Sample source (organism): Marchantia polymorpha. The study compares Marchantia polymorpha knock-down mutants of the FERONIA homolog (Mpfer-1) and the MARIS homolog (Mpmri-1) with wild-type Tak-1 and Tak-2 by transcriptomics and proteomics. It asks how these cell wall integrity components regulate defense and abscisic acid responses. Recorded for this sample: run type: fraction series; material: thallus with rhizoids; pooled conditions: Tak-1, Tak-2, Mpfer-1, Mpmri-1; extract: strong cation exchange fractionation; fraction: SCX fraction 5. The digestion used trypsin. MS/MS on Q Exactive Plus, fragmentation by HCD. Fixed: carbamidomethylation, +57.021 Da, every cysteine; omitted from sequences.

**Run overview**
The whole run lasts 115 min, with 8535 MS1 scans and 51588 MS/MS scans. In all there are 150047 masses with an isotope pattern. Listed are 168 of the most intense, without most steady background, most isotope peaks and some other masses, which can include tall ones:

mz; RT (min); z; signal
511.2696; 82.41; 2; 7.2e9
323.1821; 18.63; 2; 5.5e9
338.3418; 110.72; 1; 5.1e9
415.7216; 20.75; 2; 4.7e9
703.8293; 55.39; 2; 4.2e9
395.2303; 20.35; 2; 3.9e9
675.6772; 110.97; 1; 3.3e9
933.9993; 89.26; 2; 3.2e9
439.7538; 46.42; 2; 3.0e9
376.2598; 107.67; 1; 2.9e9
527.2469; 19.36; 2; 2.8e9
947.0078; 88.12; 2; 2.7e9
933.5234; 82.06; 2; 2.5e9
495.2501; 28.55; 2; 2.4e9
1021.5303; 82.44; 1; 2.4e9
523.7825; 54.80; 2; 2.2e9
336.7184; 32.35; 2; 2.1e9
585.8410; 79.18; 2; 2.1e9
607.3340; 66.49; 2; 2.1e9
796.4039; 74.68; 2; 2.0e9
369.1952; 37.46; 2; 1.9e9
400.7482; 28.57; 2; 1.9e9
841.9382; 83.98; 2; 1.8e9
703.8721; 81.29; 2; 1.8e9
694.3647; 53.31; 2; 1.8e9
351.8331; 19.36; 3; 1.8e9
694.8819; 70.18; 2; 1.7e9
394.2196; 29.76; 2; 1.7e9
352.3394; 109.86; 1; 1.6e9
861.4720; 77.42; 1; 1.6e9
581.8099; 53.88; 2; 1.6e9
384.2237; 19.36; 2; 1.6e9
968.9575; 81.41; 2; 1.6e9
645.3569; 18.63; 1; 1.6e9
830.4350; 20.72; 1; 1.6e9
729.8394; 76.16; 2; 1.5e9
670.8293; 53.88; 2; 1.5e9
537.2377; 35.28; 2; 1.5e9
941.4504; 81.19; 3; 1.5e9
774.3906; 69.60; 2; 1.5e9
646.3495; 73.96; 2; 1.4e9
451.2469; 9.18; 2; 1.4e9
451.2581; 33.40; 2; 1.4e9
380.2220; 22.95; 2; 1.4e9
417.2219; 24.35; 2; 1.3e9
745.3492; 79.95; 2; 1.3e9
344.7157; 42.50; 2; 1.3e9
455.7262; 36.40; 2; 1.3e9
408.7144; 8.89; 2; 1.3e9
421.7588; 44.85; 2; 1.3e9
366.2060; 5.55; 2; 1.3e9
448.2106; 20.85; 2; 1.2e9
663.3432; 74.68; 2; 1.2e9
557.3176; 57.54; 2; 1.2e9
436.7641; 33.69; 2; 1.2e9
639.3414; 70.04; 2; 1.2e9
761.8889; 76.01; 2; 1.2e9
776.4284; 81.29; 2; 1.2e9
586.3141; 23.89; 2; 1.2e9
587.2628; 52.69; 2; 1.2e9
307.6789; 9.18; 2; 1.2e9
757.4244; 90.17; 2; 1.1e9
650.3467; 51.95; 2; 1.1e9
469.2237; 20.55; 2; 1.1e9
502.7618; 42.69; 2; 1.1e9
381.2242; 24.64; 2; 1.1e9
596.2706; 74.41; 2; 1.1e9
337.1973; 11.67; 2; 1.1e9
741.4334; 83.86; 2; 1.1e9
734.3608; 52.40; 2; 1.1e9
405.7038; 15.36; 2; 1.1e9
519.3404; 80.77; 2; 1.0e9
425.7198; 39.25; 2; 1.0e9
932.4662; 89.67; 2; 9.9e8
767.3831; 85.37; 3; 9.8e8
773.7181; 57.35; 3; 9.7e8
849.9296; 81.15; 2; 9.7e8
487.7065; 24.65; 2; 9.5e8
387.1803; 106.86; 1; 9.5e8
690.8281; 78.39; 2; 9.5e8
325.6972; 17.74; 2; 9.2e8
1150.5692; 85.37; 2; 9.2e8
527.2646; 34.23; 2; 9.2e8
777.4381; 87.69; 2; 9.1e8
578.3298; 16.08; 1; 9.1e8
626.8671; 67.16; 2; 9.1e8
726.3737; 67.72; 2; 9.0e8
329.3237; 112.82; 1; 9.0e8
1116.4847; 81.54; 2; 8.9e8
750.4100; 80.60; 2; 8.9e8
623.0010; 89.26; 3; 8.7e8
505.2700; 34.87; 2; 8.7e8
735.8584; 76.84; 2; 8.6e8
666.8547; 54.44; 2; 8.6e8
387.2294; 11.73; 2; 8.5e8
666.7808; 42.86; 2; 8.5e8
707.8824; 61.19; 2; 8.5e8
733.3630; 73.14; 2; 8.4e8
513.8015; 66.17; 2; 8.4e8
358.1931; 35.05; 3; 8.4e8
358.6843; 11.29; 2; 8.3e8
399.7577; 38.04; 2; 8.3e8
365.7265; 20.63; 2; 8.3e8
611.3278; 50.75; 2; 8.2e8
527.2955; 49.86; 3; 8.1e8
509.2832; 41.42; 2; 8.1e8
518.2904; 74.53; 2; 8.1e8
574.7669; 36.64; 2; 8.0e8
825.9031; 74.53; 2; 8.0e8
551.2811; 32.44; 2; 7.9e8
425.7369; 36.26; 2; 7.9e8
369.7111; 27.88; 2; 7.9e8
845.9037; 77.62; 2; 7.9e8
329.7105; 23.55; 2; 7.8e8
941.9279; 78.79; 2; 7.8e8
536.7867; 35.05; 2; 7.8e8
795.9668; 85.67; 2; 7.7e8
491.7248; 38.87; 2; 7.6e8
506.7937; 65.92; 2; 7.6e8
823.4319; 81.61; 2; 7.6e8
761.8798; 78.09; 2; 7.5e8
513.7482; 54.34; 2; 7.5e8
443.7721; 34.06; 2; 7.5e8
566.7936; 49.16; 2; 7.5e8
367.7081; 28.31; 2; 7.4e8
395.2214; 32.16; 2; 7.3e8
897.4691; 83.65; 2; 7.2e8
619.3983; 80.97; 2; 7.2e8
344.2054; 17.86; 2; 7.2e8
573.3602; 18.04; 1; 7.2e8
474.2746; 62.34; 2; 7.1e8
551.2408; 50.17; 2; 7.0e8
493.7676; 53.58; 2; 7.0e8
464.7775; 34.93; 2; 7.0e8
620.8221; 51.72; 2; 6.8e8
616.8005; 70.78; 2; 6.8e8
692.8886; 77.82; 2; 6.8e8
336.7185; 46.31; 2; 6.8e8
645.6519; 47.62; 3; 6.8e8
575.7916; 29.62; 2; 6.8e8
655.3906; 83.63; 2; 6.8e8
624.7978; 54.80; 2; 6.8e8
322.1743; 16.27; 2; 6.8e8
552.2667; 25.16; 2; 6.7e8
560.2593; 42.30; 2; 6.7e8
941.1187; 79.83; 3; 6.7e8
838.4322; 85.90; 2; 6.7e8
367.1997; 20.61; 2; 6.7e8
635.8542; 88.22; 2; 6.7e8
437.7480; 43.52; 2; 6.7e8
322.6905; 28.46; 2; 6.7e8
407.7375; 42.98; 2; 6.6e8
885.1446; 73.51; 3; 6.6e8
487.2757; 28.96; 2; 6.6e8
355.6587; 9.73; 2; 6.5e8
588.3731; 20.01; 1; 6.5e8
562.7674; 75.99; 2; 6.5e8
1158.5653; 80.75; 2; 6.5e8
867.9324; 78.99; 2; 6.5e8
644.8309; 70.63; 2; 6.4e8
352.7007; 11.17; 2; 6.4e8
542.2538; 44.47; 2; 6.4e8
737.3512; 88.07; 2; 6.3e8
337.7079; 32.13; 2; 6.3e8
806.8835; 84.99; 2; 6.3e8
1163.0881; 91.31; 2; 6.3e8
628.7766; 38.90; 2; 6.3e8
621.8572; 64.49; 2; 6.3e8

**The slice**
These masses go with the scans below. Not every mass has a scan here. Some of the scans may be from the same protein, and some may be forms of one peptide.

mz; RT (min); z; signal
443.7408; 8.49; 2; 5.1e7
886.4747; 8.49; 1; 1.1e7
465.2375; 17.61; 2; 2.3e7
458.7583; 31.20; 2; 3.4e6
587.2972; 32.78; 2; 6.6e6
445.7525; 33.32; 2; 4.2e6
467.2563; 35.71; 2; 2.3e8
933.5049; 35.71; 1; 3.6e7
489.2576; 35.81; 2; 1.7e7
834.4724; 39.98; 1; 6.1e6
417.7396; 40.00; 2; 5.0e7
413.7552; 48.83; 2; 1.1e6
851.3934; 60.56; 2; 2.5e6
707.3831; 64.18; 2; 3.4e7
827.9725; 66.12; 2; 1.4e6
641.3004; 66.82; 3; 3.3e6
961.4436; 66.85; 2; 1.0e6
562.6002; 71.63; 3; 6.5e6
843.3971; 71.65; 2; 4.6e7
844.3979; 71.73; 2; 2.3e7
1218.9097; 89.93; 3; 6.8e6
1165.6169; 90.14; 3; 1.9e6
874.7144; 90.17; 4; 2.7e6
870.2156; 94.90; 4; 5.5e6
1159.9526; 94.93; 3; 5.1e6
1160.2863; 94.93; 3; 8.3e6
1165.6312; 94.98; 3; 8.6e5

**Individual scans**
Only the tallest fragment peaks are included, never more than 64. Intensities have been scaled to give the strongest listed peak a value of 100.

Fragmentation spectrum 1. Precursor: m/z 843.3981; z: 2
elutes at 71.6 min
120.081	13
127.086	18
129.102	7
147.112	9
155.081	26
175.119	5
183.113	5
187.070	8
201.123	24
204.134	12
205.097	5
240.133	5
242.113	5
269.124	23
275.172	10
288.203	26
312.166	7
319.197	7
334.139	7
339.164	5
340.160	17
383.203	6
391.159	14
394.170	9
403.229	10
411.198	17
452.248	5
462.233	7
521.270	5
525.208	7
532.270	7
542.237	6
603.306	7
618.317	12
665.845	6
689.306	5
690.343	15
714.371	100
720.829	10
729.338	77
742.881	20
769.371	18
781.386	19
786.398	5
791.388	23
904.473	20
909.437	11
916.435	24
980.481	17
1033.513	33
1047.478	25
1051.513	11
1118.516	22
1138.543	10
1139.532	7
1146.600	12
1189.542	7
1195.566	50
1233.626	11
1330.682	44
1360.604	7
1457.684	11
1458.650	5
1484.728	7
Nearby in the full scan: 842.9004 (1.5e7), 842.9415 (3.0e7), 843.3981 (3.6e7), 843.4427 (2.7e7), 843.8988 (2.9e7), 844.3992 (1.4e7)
Labelled peaks: y1 = 147.112 | y3 = 319.197 | y7 = 769.371 | y8 = 916.435 | y9 = 1047.478 | y10 = 1118.516 | y11 = 1189.542 | y13 = 1360.604 | y14²⁺ = 729.338 | y1-H2O = 129.102 | y14-NH3²⁺ = 720.829 | a2 = 201.123 | PGN internal = 269.124 | PGNA internal = 340.160 | PGNAA internal = 411.198 | PGNAAM internal = 542.237 | Imm-F = 120.081
Peptide candidates: {"EVPGNAAMFGTYEATK": 0.99}
Further peaks fit a co-eluting peptide: GEFGVGSAAQYGSADLR [z=2] - y1 = 175.119 | b2 = 187.070 | y2 = 288.203 | b3 = 334.139 | b4 = 391.159 | y3 = 403.229 | y6 = 618.317 | y7 = 781.386 | y8 = 909.437 | y9 = 980.481 | y10 = 1051.513 | y11 = 1138.543 | y12 = 1195.566

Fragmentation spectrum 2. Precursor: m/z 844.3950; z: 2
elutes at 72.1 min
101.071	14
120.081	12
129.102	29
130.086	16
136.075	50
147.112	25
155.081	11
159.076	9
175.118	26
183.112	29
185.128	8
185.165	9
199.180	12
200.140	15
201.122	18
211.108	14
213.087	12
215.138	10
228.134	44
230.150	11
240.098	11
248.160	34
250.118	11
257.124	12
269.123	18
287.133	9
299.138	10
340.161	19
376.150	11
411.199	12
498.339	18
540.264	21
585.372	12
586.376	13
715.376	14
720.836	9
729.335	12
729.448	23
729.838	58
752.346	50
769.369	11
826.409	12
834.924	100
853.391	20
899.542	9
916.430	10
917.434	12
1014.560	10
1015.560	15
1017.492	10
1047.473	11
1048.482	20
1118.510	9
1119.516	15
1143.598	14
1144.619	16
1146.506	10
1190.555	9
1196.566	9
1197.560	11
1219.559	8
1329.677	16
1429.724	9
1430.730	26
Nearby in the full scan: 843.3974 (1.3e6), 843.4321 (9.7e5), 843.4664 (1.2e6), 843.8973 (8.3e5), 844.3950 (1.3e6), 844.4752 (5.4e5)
Labelled peaks: y1 = 147.112 | y2 = 248.160 | y7 = 769.369 | y8 = 916.430 | y9 = 1047.473 | y10 = 1118.510 | y14²⁺ = 729.335 | y1-H2O = 129.102 | y1-NH3 = 130.086 | y2-H2O = 230.150 | b2-H2O = 211.108 | b8-H2O = 752.346 | a2 = 201.122 | NAA internal = 257.124 | PGN internal = 269.123 | PGNA internal = 340.161 | PGNAA internal = 411.199 | Imm-F = 120.081 | Imm-Y = 136.075 | y14²⁺ 13C = 729.838 | y8 13C = 917.434 | y9 13C = 1048.482 | y10 13C = 1119.516
Peptide candidates: {"EVPGNAAMFGTYEATK isolated at M+2": 0.65, "EVPGN(+0.98)AAMFGTYEATK isolated at M+1": 0.25}

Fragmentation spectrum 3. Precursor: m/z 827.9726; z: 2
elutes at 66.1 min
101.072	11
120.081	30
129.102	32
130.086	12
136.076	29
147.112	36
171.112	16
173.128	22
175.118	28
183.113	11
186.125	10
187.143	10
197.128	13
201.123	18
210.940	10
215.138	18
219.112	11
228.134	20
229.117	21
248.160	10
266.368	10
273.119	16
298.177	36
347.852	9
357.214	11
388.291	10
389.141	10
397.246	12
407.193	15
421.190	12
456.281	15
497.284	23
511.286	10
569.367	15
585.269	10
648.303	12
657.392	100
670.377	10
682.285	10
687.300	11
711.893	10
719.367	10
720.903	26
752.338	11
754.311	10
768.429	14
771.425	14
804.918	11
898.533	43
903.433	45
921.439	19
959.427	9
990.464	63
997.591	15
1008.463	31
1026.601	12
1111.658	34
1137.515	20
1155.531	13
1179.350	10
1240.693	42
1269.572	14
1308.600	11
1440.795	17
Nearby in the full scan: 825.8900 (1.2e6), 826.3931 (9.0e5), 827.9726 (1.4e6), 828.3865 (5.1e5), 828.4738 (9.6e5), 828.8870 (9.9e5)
Labelled peaks: y1 = 147.112 | y3 = 388.291 | y6 = 657.392 | y8 = 898.533 | y9 = 997.591 | y10 = 1111.658 | y11 = 1240.693 | y12²⁺ = 670.377 | y13 = 1440.795 | y13²⁺ = 720.903 | y14²⁺ = 771.425 | b2 = 215.138 | y1-H2O = 129.102 | y1-NH3 = 130.086 | y7-NH3 = 768.429 | y13-H2O²⁺ = 711.893 | b2-H2O = 197.128 | b3-H2O = 298.177 | b4-H2O = 397.246 | a2 = 187.143 | DKL internal = 357.214 | PGDKL internal = 511.286 | Imm-Q = 101.072
Peptide candidates: {"ITTVENVLQPGDKLK": 0.99}

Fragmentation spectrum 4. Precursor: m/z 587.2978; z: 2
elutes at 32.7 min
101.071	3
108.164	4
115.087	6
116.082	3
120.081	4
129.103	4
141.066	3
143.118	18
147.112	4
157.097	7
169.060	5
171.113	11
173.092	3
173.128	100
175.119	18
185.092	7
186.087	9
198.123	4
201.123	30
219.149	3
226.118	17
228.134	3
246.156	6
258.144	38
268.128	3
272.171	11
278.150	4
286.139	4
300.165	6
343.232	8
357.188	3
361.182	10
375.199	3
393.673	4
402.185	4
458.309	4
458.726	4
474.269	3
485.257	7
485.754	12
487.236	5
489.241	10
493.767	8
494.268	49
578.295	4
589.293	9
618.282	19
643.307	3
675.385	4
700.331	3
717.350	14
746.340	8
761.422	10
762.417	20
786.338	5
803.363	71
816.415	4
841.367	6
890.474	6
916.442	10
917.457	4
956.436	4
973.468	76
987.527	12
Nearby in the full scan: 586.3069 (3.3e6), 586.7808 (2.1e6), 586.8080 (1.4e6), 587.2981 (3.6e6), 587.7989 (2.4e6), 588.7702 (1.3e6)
Labelled peaks: y1 = 175.119 | y3 = 361.182 | y4 = 489.241 | y5 = 618.282 | y6 = 746.340 | y7 = 803.363 | y7²⁺ = 402.185 | y8 = 916.442 | y8²⁺ = 458.726 | y9 = 973.468 | y9²⁺ = 487.236 | b2 = 201.123 | b3 = 258.144 | y7-NH3 = 786.338 | y7-NH3²⁺ = 393.673 | y9-NH3 = 956.436 | a2 = 173.128 | parent-H2O²⁺ = 578.295 | IG-CO internal = 143.118 | IG internal = 171.113 | GQ internal = 186.087 | GLG internal = 228.134 | Imm-Q = 101.071
Peptide candidates: {"SIGLGQEQGER": 0.99}

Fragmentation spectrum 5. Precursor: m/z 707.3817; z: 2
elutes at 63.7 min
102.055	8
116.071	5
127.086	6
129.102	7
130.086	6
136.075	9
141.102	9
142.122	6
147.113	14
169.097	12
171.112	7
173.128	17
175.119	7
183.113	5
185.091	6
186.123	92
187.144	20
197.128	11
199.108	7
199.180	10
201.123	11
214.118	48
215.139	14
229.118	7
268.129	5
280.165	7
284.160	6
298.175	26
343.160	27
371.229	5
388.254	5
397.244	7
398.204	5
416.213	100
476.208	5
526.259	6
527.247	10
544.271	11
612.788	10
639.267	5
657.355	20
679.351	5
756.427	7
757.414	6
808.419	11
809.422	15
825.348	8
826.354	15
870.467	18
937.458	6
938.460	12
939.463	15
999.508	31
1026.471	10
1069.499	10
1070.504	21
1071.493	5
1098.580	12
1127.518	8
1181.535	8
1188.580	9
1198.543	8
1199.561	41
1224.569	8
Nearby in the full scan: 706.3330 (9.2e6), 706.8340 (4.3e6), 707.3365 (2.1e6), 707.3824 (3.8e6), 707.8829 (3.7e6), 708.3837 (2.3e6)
Relative to scan 3, this peptide measures about 241.18 Da lighter. Shared peaks include that scan's b2 and y1. Moved by the same mass: that scan's y6 to 416.213 (y4 here), y8 to 657.355 (y6 here), y9 to 756.427 (y7 here), y10 to 870.467 (y8 here), y11 to 999.508 (y9 here).
Labelled peaks: y1 = 147.113 | y4 = 416.213 | y5 = 544.271 | y6 = 657.355 | y7 = 756.427 | y8 = 870.467 | y9 = 999.508 | y10 = 1098.580 | b2 = 215.139 | b7 = 757.414 | y1-H2O = 129.102 | y1-NH3 = 130.086 | y4-H2O = 398.204 | y5-H2O = 526.259 | y5-NH3 = 527.247 | b2-H2O = 197.128 | b3-H2O = 298.175 | b4-H2O = 397.244 | a2 = 187.144 | Imm-E = 102.055
Peptide candidates: {"ITTVENVLQPGDK": 0.99}
Further peaks fit a co-eluting peptide: NVEMEGSFEQIK [z=2] - b2 = 214.118 | b3 = 343.160 | y3 = 388.254 | y7 = 808.419 | y8 = 937.458

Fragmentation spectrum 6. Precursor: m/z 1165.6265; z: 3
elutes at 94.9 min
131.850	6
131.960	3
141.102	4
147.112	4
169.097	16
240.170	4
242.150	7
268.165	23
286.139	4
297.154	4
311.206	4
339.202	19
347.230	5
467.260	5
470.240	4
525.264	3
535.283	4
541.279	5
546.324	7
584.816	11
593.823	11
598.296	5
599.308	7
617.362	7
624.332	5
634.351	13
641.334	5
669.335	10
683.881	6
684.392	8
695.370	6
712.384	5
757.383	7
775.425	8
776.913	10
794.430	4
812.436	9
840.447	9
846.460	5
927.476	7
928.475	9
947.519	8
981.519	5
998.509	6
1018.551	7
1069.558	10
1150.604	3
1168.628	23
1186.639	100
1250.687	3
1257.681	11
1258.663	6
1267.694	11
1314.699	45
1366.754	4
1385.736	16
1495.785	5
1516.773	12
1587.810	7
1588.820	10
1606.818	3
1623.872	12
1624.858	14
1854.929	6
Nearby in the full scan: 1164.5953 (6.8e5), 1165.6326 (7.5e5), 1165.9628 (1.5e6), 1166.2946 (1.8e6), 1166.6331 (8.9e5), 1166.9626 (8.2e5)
Labelled peaks: y1 = 147.112 | y3 = 347.230 | y5 = 546.324 | y6 = 617.362 | y8 = 775.425 | y9 = 846.460 | y10 = 947.519 | y11 = 1018.551 | y13 = 1186.639 | y13²⁺ = 593.823 | y14 = 1257.681 | y15 = 1314.699 | y16 = 1385.736 | y17 = 1516.773 | y18 = 1587.810 | b2 = 242.150 | b6 = 599.308 | b8 = 840.447 | b9 = 927.476 | b10 = 998.509 | b11 = 1069.558 | b12 = 1168.628 | b13 = 1267.694 | b14 = 1366.754 | b15 = 1495.785 | b17 = 1623.872 | y13-H2O²⁺ = 584.816 | b7-NH3 = 695.370 | b10-NH3 = 981.519 | b12-H2O = 1150.604 | b13-NH3 = 1250.687 | b17-NH3 = 1606.818 | AP-CO internal = 141.102 | AP internal = 169.097 | VEG internal = 286.139 | AGAP internal = 297.154 | b9 13C = 928.475 | y18 13C = 1588.820
Peptide candidates: {"LQAQSALQSAAVVVEGAP(+15.99)AVAMAGAPAATASAAAQSIK isolated at M+1": 0.80, "LQAQSALQSAAVVVEGAPAVAM(+15.99)AGAPAATASAAAQSIK isolated at M+1": 0.10}

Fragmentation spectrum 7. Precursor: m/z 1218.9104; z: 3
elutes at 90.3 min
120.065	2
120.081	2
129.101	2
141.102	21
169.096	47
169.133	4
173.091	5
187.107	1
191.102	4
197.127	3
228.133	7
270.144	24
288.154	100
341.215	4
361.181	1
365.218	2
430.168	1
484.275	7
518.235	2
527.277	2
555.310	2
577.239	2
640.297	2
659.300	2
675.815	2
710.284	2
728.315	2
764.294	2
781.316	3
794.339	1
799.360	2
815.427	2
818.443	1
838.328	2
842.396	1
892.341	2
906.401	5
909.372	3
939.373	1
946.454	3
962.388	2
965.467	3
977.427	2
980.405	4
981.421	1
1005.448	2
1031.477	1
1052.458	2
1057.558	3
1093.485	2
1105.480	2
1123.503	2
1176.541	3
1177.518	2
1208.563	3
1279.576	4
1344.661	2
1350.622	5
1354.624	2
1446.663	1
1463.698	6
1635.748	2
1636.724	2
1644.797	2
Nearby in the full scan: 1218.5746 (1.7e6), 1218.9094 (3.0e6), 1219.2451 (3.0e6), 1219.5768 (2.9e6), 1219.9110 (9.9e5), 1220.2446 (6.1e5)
Labelled peaks: -
Peptide candidates: not identified
A peptide near this m/z would explain some peaks: VQLADKYM(+15.99)NEAALGDANADAIAQGNFFEDAPVPAT [z=3] - y1 = 120.065 | y2 = 191.102 | b2 = 228.133 | y3 = 288.154 | b3 = 341.215 | y5 = 484.275 | y6 = 555.310 | b7 = 818.443 | y9 = 946.454 | b10 = 1208.563

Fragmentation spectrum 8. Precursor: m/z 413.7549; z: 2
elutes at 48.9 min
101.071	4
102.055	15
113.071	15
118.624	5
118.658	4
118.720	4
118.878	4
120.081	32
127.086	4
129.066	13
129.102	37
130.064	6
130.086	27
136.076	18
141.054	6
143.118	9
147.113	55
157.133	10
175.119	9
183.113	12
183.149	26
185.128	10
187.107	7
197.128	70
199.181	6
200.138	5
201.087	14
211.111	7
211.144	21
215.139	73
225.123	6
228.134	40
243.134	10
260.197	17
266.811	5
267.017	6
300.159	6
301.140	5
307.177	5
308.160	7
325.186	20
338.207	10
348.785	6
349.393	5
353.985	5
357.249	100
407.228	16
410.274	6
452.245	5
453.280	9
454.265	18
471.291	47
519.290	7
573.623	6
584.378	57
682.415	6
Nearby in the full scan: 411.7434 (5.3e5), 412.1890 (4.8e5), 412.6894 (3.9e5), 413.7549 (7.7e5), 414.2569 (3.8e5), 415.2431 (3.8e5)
Labelled peaks: y1 = 147.113 | y2 = 260.197 | y3 = 357.249 | y4 = 471.291 | y5 = 584.378 | b2 = 243.134 | y1-H2O = 129.102 | y1-NH3 = 130.086 | y4-H2O = 453.280 | y4-NH3 = 454.265 | b2-H2O = 225.123 | b3-H2O = 338.207 | a1 = 102.055 | a2 = 215.139 | PI-CO internal = 183.149 | LN-CO internal = 200.138 | PI internal = 211.144 | LN internal = 228.134 | LNP internal = 325.186
Peptide candidates: {"EILNPIK": 0.95}

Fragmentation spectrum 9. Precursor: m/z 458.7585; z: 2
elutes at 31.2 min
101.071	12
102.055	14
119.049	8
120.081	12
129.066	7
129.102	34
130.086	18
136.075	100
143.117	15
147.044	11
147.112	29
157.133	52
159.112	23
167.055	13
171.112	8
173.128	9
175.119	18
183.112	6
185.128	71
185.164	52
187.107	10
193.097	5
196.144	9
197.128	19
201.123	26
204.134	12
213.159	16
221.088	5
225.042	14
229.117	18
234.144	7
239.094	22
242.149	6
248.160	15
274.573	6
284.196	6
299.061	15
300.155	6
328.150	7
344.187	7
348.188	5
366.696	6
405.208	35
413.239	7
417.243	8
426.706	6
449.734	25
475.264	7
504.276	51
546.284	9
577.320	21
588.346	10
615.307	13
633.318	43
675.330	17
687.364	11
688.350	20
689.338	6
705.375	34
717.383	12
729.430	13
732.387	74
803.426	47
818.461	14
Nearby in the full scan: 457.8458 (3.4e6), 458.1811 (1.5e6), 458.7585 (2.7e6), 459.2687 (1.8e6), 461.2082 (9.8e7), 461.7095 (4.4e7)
Labelled peaks: y1 = 147.112 | y2 = 204.134 | y4 = 348.188 | y5 = 405.208 | y6 = 504.276 | y7 = 633.318 | y8 = 732.387 | y8²⁺ = 366.696 | y9 = 803.426 | b2 = 185.128 | b3 = 284.196 | b4 = 413.239 | y1-H2O = 129.102 | y1-NH3 = 130.086 | y2-NH3 = 187.107 | y7-H2O = 615.307 | a2 = 157.133 | AVE internal = 300.155 | Imm-E = 102.055
Peptide candidates: {"IAVEVGGSGK": 0.99}

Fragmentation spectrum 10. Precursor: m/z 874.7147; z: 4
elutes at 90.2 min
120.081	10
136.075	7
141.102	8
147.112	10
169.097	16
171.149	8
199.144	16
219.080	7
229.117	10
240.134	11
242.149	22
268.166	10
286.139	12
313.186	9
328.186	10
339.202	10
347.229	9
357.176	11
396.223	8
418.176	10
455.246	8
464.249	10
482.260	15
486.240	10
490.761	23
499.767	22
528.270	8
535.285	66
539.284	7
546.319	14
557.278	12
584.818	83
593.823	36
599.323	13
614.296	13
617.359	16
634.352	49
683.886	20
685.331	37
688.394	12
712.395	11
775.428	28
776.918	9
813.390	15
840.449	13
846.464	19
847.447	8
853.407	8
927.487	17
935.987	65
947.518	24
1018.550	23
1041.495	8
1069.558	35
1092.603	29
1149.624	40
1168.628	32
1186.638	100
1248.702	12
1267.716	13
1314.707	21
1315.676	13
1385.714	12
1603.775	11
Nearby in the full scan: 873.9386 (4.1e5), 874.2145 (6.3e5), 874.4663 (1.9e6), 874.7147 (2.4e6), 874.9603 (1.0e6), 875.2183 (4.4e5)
Labelled peaks: y1 = 147.112 | y3 = 347.229 | y5 = 546.319 | y6 = 617.359 | y7 = 688.394 | y8 = 775.428 | y9 = 846.464 | y10 = 947.518 | y11 = 1018.550 | y13 = 1186.638 | y13²⁺ = 593.823 | y15 = 1314.707 | y21²⁺ = 935.987 | b2 = 242.149 | b3 = 313.186 | b5 = 528.270 | b7 = 712.395 | b8 = 840.449 | b9 = 927.487 | b11 = 1069.558 | b12 = 1168.628 | y13-H2O²⁺ = 584.818 | AP-CO internal = 141.102 | AP internal = 169.097 | VV-CO internal = 171.149 | VV internal = 199.144 | AM(+15.99) internal = 219.080 | VE internal = 229.117 | APA internal = 240.134 | PAV internal = 268.166 | VEG internal = 286.139 | VVE internal = 328.186 | APAV internal = 339.202 | VEGA internal = 357.176 | PAVAM(+15.99) internal = 486.240
Peptide candidates: {"LQAQSALQSAAVVVEGAPAVAM(+15.99)AGAPAATASAAAQSIK isolated at M+2": 0.95}

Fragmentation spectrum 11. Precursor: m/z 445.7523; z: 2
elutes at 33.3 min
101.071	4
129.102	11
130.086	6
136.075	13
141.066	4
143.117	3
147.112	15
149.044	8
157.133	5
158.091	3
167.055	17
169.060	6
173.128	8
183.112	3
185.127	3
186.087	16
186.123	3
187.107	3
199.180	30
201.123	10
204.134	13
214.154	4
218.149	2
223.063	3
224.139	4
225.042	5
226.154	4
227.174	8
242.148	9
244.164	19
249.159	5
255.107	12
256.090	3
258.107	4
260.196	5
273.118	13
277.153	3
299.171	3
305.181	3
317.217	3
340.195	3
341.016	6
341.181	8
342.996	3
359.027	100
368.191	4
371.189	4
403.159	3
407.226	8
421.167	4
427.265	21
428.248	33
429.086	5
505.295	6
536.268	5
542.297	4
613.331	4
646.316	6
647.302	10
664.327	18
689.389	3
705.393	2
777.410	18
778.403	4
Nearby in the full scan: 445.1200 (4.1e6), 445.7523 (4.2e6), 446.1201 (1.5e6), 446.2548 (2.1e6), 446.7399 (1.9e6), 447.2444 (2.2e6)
Labelled peaks: y1 = 147.112 | y2 = 244.164 | y3 = 407.226 | y4 = 536.268 | y5 = 664.327 | y6 = 777.410 | b2 = 227.174 | y1-H2O = 129.102 | y1-NH3 = 130.086 | y2-H2O = 226.154 | y5-H2O = 646.316 | y5-NH3 = 647.302 | a2 = 199.180 | LQE internal = 371.189 | QEY-H2O internal = 403.159 | QEY internal = 421.167 | Imm-Q = 101.071 | Imm-Y = 136.075
Peptide candidates: {"ILQEYPK": 0.98}

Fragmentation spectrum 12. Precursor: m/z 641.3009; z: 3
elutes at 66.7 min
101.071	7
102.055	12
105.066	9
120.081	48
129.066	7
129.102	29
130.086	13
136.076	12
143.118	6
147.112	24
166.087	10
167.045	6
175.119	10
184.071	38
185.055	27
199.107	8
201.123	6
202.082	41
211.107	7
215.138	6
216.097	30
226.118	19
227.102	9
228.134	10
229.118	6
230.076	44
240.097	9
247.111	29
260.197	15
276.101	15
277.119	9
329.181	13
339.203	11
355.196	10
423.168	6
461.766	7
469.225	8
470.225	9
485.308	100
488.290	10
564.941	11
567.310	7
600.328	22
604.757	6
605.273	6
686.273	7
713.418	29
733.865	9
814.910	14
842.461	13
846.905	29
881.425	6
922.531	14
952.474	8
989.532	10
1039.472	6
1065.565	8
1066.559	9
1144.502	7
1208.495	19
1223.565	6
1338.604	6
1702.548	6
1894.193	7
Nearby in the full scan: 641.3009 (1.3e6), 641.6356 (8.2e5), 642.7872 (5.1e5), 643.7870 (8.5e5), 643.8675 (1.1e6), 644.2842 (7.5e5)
Labelled peaks: y1 = 147.112 | y2 = 260.197 | y4 = 485.308 | y5 = 600.328 | y6 = 713.418 | y7 = 842.461 | y8 = 989.532 | y12²⁺ = 733.865 | y14²⁺ = 846.905 | y14³⁺ = 564.941 | b2 = 230.076 | y1-H2O = 129.102 | y1-NH3 = 130.086 | y14-CH4SO²⁺ = 814.910 | a2 = 202.082 | PE-CO internal = 199.107 | LD-CO internal = 201.123 | PQ internal = 226.118 | PE internal = 227.102 | LD internal = 229.118 | FE internal = 277.119 | PQL internal = 339.203 | PEK internal = 355.196 | DPEK internal = 470.225 | Imm-Q = 101.071 | Imm-E = 102.055 | Imm-F = 120.081
Peptide candidates: {"NDPEKDSM(+15.99)FELDPQLK": 0.99}

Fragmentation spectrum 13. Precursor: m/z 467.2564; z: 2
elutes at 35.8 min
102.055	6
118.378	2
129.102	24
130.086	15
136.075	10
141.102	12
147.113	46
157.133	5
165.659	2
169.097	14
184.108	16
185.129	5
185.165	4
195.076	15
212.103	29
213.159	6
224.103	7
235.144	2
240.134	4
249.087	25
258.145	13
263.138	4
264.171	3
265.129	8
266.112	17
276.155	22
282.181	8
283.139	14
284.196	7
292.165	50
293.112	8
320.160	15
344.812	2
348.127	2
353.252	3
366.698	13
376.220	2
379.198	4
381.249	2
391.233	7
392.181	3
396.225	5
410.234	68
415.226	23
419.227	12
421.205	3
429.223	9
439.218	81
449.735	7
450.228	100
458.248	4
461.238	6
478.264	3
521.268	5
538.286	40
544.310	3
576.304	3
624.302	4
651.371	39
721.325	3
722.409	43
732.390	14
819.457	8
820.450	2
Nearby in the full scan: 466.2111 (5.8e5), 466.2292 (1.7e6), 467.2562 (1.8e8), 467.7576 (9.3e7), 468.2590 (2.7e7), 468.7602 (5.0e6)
Labelled peaks: y1 = 147.113 | y2 = 276.155 | y3 = 439.218 | y4 = 538.286 | y5 = 651.371 | y6 = 722.409 | y7 = 819.457 | y7²⁺ = 410.234 | b2 = 212.103 | b3 = 283.139 | b4 = 396.225 | y1-H2O = 129.102 | y1-NH3 = 130.086 | y2-H2O = 258.145 | y3-H2O = 421.205 | b2-NH3 = 195.076 | b3-H2O = 265.129 | b3-NH3 = 266.112 | b4-NH3 = 379.198 | b5-NH3 = 478.264 | a2 = 184.108 | parent-H2O²⁺ = 458.248 | PA-CO internal = 141.102 | AL-CO internal = 157.133 | PA internal = 169.097 | AL internal = 185.129 | LV-CO internal = 185.165 | LV internal = 213.159 | VY-CO internal = 235.144 | VY internal = 263.138 | PAL internal = 282.181 | ALV internal = 284.196 | YE internal = 293.112 | LVY internal = 376.220 | PALV internal = 381.249 | VYE internal = 392.181 | PALVY internal = 544.310 | Imm-E = 102.055 | Imm-Y = 136.075
Peptide candidates: {"NPALVYEK": 0.99}

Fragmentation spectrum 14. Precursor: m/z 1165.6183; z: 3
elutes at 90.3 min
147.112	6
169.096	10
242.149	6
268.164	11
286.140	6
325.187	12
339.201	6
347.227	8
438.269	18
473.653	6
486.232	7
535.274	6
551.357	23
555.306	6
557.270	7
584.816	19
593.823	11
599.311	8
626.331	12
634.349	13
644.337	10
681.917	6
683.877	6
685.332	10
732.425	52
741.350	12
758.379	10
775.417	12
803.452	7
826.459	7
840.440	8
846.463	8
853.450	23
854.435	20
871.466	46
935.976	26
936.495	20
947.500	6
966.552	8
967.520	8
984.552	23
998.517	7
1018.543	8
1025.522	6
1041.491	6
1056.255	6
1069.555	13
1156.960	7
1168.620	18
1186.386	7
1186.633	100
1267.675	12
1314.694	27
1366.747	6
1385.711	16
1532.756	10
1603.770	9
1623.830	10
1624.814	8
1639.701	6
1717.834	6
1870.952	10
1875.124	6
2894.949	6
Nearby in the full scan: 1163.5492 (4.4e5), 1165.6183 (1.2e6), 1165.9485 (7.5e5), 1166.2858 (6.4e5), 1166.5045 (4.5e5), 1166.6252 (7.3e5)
Labelled peaks: y1 = 147.112 | y3 = 347.227 | y8 = 775.417 | y9 = 846.463 | y10 = 947.500 | y11 = 1018.543 | y13 = 1186.633 | y13²⁺ = 593.823 | y15 = 1314.694 | y16 = 1385.711 | y17 = 1532.756 | y18 = 1603.770 | y21 = 1870.952 | y21²⁺ = 935.976 | b2 = 242.149 | b6 = 599.311 | b8 = 840.440 | b10 = 998.517 | b11 = 1069.555 | b12 = 1168.620 | b13 = 1267.675 | b14 = 1366.747 | b17 = 1623.830 | y13-H2O²⁺ = 584.816 | y17-NH3²⁺ = 758.379 | PAV internal = 268.164 | VEG internal = 286.140 | APAV internal = 339.201 | PAVAM(+15.99) internal = 486.232 | PAVAM(+15.99)A internal = 557.270
Peptide candidates: {"LQAQSALQSAAVVVEGAPAVAM(+15.99)AGAPAATASAAAQSIK isolated at M+1": 0.90}

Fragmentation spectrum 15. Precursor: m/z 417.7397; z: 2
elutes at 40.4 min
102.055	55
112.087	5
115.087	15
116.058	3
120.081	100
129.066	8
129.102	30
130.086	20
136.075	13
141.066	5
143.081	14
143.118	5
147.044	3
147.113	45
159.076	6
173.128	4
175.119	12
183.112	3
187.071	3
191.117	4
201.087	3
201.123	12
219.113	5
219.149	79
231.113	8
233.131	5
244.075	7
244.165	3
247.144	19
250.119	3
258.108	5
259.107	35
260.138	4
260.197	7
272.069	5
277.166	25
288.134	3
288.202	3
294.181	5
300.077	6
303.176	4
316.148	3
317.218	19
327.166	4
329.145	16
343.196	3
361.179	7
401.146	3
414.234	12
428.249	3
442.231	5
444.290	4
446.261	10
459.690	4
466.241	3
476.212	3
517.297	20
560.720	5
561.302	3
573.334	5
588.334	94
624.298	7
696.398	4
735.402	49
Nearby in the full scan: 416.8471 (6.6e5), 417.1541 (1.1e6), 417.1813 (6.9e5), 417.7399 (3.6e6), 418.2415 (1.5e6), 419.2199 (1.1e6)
Labelled peaks: y1 = 147.113 | y2 = 260.197 | y3 = 317.218 | y4 = 446.261 | y5 = 517.297 | y6 = 588.334 | y7 = 735.402 | b2 = 247.144 | y1-H2O = 129.102 | y1-NH3 = 130.086 | y4-H2O = 428.249 | a2 = 219.149 | AA-CO internal = 115.087 | AA internal = 143.081 | EG-CO internal = 159.076 | EG internal = 187.071 | FA-CO internal = 191.117 | AE internal = 201.087 | FA internal = 219.113 | AEG internal = 258.108 | AAEG internal = 329.145 | Imm-E = 102.055 | Imm-F = 120.081
Peptide candidates: {"VFAAEGIK": 0.99}

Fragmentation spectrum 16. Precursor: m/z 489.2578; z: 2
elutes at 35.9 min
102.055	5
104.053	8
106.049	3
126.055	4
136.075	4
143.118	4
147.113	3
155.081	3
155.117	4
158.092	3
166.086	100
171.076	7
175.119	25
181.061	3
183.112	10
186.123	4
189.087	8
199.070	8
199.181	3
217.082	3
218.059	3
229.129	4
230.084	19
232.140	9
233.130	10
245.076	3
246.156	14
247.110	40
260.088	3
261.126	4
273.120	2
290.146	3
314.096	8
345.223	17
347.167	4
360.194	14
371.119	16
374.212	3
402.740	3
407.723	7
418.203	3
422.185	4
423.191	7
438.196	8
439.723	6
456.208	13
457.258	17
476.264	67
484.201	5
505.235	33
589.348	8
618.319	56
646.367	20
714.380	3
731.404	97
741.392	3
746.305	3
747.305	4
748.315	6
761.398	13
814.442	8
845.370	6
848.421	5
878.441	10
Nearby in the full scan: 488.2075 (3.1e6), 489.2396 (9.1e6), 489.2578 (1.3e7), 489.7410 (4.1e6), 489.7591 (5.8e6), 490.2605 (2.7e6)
Labelled peaks: y1 = 175.119 | y2 = 290.146 | y3 = 418.203 | y4 = 505.235 | y5 = 618.319 | y6 = 731.404 | y7 = 878.441 | y7²⁺ = 439.723 | b2 = 247.110 | b3 = 360.194 | y1-NH3 = 158.092 | y2-NH3 = 273.120 | y6-NH3 = 714.380 | y7-CH4SO = 814.442 | y7-CH4SO²⁺ = 407.723 | b2-CH4SO = 183.112 | parent-CH4SO²⁺ = 457.258 | M(+15.99)IL internal = 374.212 | Imm-M = 104.053
Peptide candidates: {"VM(+15.99)ILSQDR": 0.99}
Further peaks fit a co-eluting peptide: ESDGIMVAR [z=2] - b2 = 217.082 | y2 = 246.156 | y3 = 345.223 | y4 = 476.264 | y5 = 589.348 | y6 = 646.367 | y7 = 761.398

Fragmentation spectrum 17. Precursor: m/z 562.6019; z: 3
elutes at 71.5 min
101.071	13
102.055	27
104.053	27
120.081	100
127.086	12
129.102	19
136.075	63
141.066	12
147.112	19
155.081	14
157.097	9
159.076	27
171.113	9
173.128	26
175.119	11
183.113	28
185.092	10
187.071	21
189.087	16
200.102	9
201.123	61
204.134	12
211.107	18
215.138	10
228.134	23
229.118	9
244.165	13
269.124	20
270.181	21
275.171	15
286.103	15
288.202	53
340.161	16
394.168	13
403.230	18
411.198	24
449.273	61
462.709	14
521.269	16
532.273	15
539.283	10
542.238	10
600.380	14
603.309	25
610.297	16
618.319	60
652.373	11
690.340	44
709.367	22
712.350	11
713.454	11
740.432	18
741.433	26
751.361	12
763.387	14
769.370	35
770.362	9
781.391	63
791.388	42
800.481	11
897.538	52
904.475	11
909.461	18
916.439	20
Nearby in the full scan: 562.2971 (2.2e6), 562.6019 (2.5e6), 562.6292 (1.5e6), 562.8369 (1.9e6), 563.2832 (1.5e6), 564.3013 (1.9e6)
The same neutral mass as scan 1, at another charge and at about the same time. Shared peaks include that scan's y1, y7 and y8.
Labelled peaks: y1 = 147.112 | y6 = 712.350 | y7 = 769.370 | y8 = 916.439 | b2 = 229.118 | y1-H2O = 129.102 | y7-H2O = 751.361 | b2-H2O = 211.107 | a1 = 102.055 | a2 = 201.123 | PGN internal = 269.124 | PGNA internal = 340.161 | PGNAA internal = 411.198 | PGNAAM internal = 542.238 | Imm-M = 104.053 | Imm-F = 120.081 | Imm-Y = 136.075
Peptide candidates: {"EVPGNAAMFGTYEATK": 0.90}

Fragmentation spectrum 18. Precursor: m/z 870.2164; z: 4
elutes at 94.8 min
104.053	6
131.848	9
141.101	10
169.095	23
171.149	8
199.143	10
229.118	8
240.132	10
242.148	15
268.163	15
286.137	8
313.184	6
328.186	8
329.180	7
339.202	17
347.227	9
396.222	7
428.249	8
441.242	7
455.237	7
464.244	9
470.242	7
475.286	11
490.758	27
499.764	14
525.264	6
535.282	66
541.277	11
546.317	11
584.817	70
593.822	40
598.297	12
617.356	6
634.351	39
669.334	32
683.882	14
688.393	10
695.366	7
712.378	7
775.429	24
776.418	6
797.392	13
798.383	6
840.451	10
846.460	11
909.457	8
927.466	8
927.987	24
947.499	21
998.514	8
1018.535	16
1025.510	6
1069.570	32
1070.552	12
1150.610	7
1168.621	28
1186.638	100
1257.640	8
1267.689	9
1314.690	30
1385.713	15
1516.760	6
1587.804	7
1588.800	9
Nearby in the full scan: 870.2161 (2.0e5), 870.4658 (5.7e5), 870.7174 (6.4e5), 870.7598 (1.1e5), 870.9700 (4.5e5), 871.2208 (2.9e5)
Labelled peaks: y3 = 347.227 | y4 = 475.286 | y5 = 546.317 | y6 = 617.356 | y7 = 688.393 | y8 = 775.429 | y9 = 846.460 | y10 = 947.499 | y11 = 1018.535 | y13 = 1186.638 | y13²⁺ = 593.822 | y15 = 1314.690 | y16 = 1385.713 | y17 = 1516.760 | y18 = 1587.804 | y21²⁺ = 927.987 | b2 = 242.148 | b3 = 313.184 | b4 = 441.242 | b8 = 840.451 | b9 = 927.466 | b10 = 998.514 | b11 = 1069.570 | b12 = 1168.621 | b13 = 1267.689 | y13-H2O²⁺ = 584.817 | b7-NH3 = 695.366 | b9-H2O = 909.457 | b12-H2O = 1150.610 | AP-CO internal = 141.101 | AP internal = 169.095 | VV-CO internal = 171.149 | VV internal = 199.143 | VE internal = 229.118 | APA internal = 240.132 | PAV internal = 268.163 | VEG internal = 286.137 | VVE internal = 328.186 | LQS internal = 329.180 | APAV internal = 339.202 | PAVAM internal = 470.242 | PAVAMA internal = 541.277 | Imm-M = 104.053 | y18 13C = 1588.800
Peptide candidates: {"LQAQSALQSAAVVVEGAPAVAMAGAPAATASAAAQSIK": 0.99}

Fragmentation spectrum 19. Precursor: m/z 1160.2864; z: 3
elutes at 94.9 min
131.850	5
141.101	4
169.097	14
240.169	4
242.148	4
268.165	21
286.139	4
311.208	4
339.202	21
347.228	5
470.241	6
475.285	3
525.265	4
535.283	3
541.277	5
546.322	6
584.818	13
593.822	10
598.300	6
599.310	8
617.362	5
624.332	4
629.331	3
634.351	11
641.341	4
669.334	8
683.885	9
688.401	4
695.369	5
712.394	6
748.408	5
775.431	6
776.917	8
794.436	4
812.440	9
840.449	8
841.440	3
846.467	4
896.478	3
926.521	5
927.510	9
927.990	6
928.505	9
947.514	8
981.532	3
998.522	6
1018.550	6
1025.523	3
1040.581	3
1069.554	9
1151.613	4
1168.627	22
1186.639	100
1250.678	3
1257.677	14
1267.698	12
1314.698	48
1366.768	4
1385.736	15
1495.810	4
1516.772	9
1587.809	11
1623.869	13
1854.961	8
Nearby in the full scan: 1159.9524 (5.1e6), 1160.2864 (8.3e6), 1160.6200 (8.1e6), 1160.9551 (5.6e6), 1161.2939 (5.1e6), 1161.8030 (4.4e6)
Labelled peaks: y3 = 347.228 | y4 = 475.285 | y5 = 546.322 | y6 = 617.362 | y7 = 688.401 | y8 = 775.431 | y9 = 846.467 | y10 = 947.514 | y11 = 1018.550 | y13 = 1186.639 | y13²⁺ = 593.822 | y14 = 1257.677 | y15 = 1314.698 | y16 = 1385.736 | y17 = 1516.772 | y18 = 1587.809 | y21 = 1854.961 | y21²⁺ = 927.990 | b2 = 242.148 | b6 = 599.310 | b7 = 712.394 | b8 = 840.449 | b10 = 998.522 | b11 = 1069.554 | b12 = 1168.627 | b13 = 1267.698 | b14 = 1366.768 | b15 = 1495.810 | b17 = 1623.869 | y13-H2O²⁺ = 584.818 | b7-NH3 = 695.369 | b12-NH3 = 1151.613 | b13-NH3 = 1250.678 | AP-CO internal = 141.101 | AP internal = 169.097 | PAV internal = 268.165 | VEG internal = 286.139 | APAV internal = 339.202 | PAVAM internal = 470.241 | PAVAMA internal = 541.277
Peptide candidates: {"LQAQSALQSAAVVVEGAPAVAMAGAPAATASAAAQSIK isolated at M+1": 0.99}

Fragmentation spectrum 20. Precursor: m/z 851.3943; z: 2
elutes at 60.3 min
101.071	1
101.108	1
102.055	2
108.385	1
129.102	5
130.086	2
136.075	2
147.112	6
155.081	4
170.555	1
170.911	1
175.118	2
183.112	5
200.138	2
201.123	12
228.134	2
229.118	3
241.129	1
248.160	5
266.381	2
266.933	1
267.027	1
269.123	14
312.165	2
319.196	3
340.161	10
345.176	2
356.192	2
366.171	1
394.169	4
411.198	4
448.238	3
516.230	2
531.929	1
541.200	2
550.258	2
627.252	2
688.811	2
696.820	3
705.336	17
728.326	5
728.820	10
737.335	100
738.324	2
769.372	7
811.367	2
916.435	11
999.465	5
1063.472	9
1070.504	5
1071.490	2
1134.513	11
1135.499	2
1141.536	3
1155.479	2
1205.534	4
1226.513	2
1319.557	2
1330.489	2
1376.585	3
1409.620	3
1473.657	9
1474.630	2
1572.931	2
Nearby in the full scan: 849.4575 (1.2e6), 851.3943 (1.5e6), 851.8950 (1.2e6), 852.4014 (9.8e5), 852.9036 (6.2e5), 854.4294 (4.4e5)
Relative to scan 17, this peptide measures about 15.99 Da heavier. The peaks in common include that scan's b2, y1, y7 and y8.
Labelled peaks: y1 = 147.112 | y2 = 248.160 | y3 = 319.196 | y4 = 448.238 | y7 = 769.372 | y8 = 916.435 | y9 = 1063.472 | y10 = 1134.513 | y11 = 1205.534 | y13²⁺ = 688.811 | y14 = 1473.657 | y14²⁺ = 737.335 | b2 = 229.118 | y1-H2O = 129.102 | y1-NH3 = 130.086 | y14-CH4SO²⁺ = 705.336 | y14-H2O²⁺ = 728.326 | y14-NH3²⁺ = 728.820 | b6-H2O = 550.258 | a1 = 102.055 | a2 = 201.123 | PG internal = 155.081 | PGN internal = 269.123 | PGNA internal = 340.161 | PGNAA internal = 411.198 | Imm-K = 101.108 | Imm-Y = 136.075
Peptide candidates: {"EVPGNAAM(+15.99)FGTYEATK": 0.99}

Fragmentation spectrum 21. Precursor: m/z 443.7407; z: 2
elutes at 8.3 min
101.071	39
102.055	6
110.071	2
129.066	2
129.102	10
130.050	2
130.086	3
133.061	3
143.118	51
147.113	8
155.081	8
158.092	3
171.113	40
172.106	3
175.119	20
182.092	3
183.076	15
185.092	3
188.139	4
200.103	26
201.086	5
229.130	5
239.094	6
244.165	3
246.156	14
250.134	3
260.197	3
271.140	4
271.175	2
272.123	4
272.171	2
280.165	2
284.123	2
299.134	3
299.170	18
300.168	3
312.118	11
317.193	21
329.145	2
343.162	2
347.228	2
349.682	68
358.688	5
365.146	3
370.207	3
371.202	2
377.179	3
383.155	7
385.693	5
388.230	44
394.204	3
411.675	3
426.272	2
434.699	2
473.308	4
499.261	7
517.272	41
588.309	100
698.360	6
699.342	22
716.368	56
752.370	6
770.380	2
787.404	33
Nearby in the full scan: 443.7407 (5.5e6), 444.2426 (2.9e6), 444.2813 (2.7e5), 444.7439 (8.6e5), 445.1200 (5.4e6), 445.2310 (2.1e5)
Labelled peaks: y1 = 175.119 | y2 = 246.156 | y3 = 317.193 | y4 = 388.230 | y5 = 517.272 | y6 = 588.309 | y7 = 716.368 | y7²⁺ = 358.688 | y8 = 787.404 | y8²⁺ = 394.204 | b2 = 171.113 | b3 = 299.170 | b4 = 370.207 | y1-NH3 = 158.092 | y2-NH3 = 229.130 | y3-NH3 = 300.168 | y4-NH3 = 371.202 | y5-H2O²⁺ = 250.134 | y7-H2O = 698.360 | y7-NH3 = 699.342 | y7-H2O²⁺ = 349.682 | y8-NH3 = 770.380 | y8-NH3²⁺ = 385.693 | a2 = 143.118 | a3 = 271.175 | AQ-CO internal = 172.106 | AE-H2O internal = 183.076 | AQ internal = 200.103 | AE internal = 201.086 | AQA internal = 271.140 | AEA internal = 272.123 | QAE internal = 329.145 | AEAA internal = 343.162 | Imm-Q = 101.071 | Imm-E = 102.055
Peptide candidates: {"VAQAEAAAR": 0.99}

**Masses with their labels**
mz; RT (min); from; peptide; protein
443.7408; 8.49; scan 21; VAQAEAAAR; S1 motif domain-containing protein (A0A176WBY4)
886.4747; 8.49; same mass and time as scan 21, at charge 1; VAQAEAAAR; S1 motif domain-containing protein (A0A176WBY4)
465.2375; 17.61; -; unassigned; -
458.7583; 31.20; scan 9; IAVEVGGSGK; Glycosyltransferase (A0A176VGQ3)
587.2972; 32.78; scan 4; SIGLGQEQGER; Uncharacterized protein (A0A176W429)
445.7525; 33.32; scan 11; ILQEYPK; Glycosyltransferase (A0A176VGQ3)
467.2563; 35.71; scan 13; NPALVYEK; S1 motif domain-containing protein (A0A176WBY4)
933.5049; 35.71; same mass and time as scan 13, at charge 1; NPALVYEK; S1 motif domain-containing protein (A0A176WBY4)
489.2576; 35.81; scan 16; VM(+15.99)ILSQDR; S1 motif domain-containing protein (A0A176WBY4)
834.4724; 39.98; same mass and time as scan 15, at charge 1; VFAAEGIK; Mitochondrial carnitine/acylcarnitine carrier-like protein (A0AAF6C0K1)
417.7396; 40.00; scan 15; VFAAEGIK; Mitochondrial carnitine/acylcarnitine carrier-like protein (A0AAF6C0K1)
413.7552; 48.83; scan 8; EILNPIK; Glycosyltransferase (A0A176VGQ3)
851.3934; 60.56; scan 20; EVPGNAAM(+15.99)FGTYEATK; Mitochondrial carnitine/acylcarnitine carrier-like protein (A0AAF6C0K1)
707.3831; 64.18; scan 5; ITTVENVLQPGDK; S1 motif domain-containing protein (A0A176WBY4)
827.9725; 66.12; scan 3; ITTVENVLQPGDKLK; S1 motif domain-containing protein (A0A176WBY4)
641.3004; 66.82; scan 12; NDPEKDSM(+15.99)FELDPQLK; Uncharacterized protein (A0A176W429)
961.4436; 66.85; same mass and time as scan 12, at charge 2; NDPEKDSM(+15.99)FELDPQLK; Uncharacterized protein (A0A176W429)
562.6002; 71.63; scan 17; EVPGNAAMFGTYEATK; Mitochondrial carnitine/acylcarnitine carrier-like protein (A0AAF6C0K1)
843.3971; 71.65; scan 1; EVPGNAAMFGTYEATK; Mitochondrial carnitine/acylcarnitine carrier-like protein (A0AAF6C0K1)
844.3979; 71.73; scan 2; EVPGNAAMFGTYEATK isolated at M+2 (uncertain); Mitochondrial carnitine/acylcarnitine carrier-like protein (A0AAF6C0K1)
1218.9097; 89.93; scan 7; unassigned; -
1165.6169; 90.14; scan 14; LQAQSALQSAAVVVEGAPAVAM(+15.99)AGAPAATASAAAQSIK isolated at M+1; Mitochondrial carnitine/acylcarnitine carrier-like protein (A0AAF6C0K1)
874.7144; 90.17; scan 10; LQAQSALQSAAVVVEGAPAVAM(+15.99)AGAPAATASAAAQSIK isolated at M+2; Mitochondrial carnitine/acylcarnitine carrier-like protein (A0AAF6C0K1)
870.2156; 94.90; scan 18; LQAQSALQSAAVVVEGAPAVAMAGAPAATASAAAQSIK; Mitochondrial carnitine/acylcarnitine carrier-like protein (A0AAF6C0K1)
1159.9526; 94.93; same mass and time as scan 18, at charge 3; LQAQSALQSAAVVVEGAPAVAMAGAPAATASAAAQSIK; Mitochondrial carnitine/acylcarnitine carrier-like protein (A0AAF6C0K1)
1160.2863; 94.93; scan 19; LQAQSALQSAAVVVEGAPAVAMAGAPAATASAAAQSIK isolated at M+1; Mitochondrial carnitine/acylcarnitine carrier-like protein (A0AAF6C0K1)
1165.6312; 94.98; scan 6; LQAQSALQSAAVVVEGAP(+15.99)AVAMAGAPAATASAAAQSIK isolated at M+1 (site uncertain); Mitochondrial carnitine/acylcarnitine carrier-like protein (A0AAF6C0K1)

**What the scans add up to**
- Scans 1, 2, 6, 10, 14, 15, 17, 18, 19 and 20: 3 peptides of Mitochondrial carnitine/acylcarnitine carrier-like protein (Mp_7g16920, A0AAF6C0K1). These scans cover residues 132-169, 201-216 and 278-285 of its 317 residues.
- Scans 3, 5, 13, 16 and 21: 5 peptides of S1 motif domain-containing protein (AXG93_2909s1020, A0A176WBY4). These scans cover residues 287-309, 331-338 and 350-358 of its 399 residues.
- Scans 4 and 12: 2 peptides of Uncharacterized protein (AXG93_2015s1320, A0A176W429). These scans cover residues 72-87 and 144-154 of its 157 residues.
- Scans 8, 9 and 11: 3 peptides of Glycosyltransferase (AXG93_1403s1010, A0A176VGQ3). These scans cover residues 169-175, 214-220 and 435-444 of its 517 residues.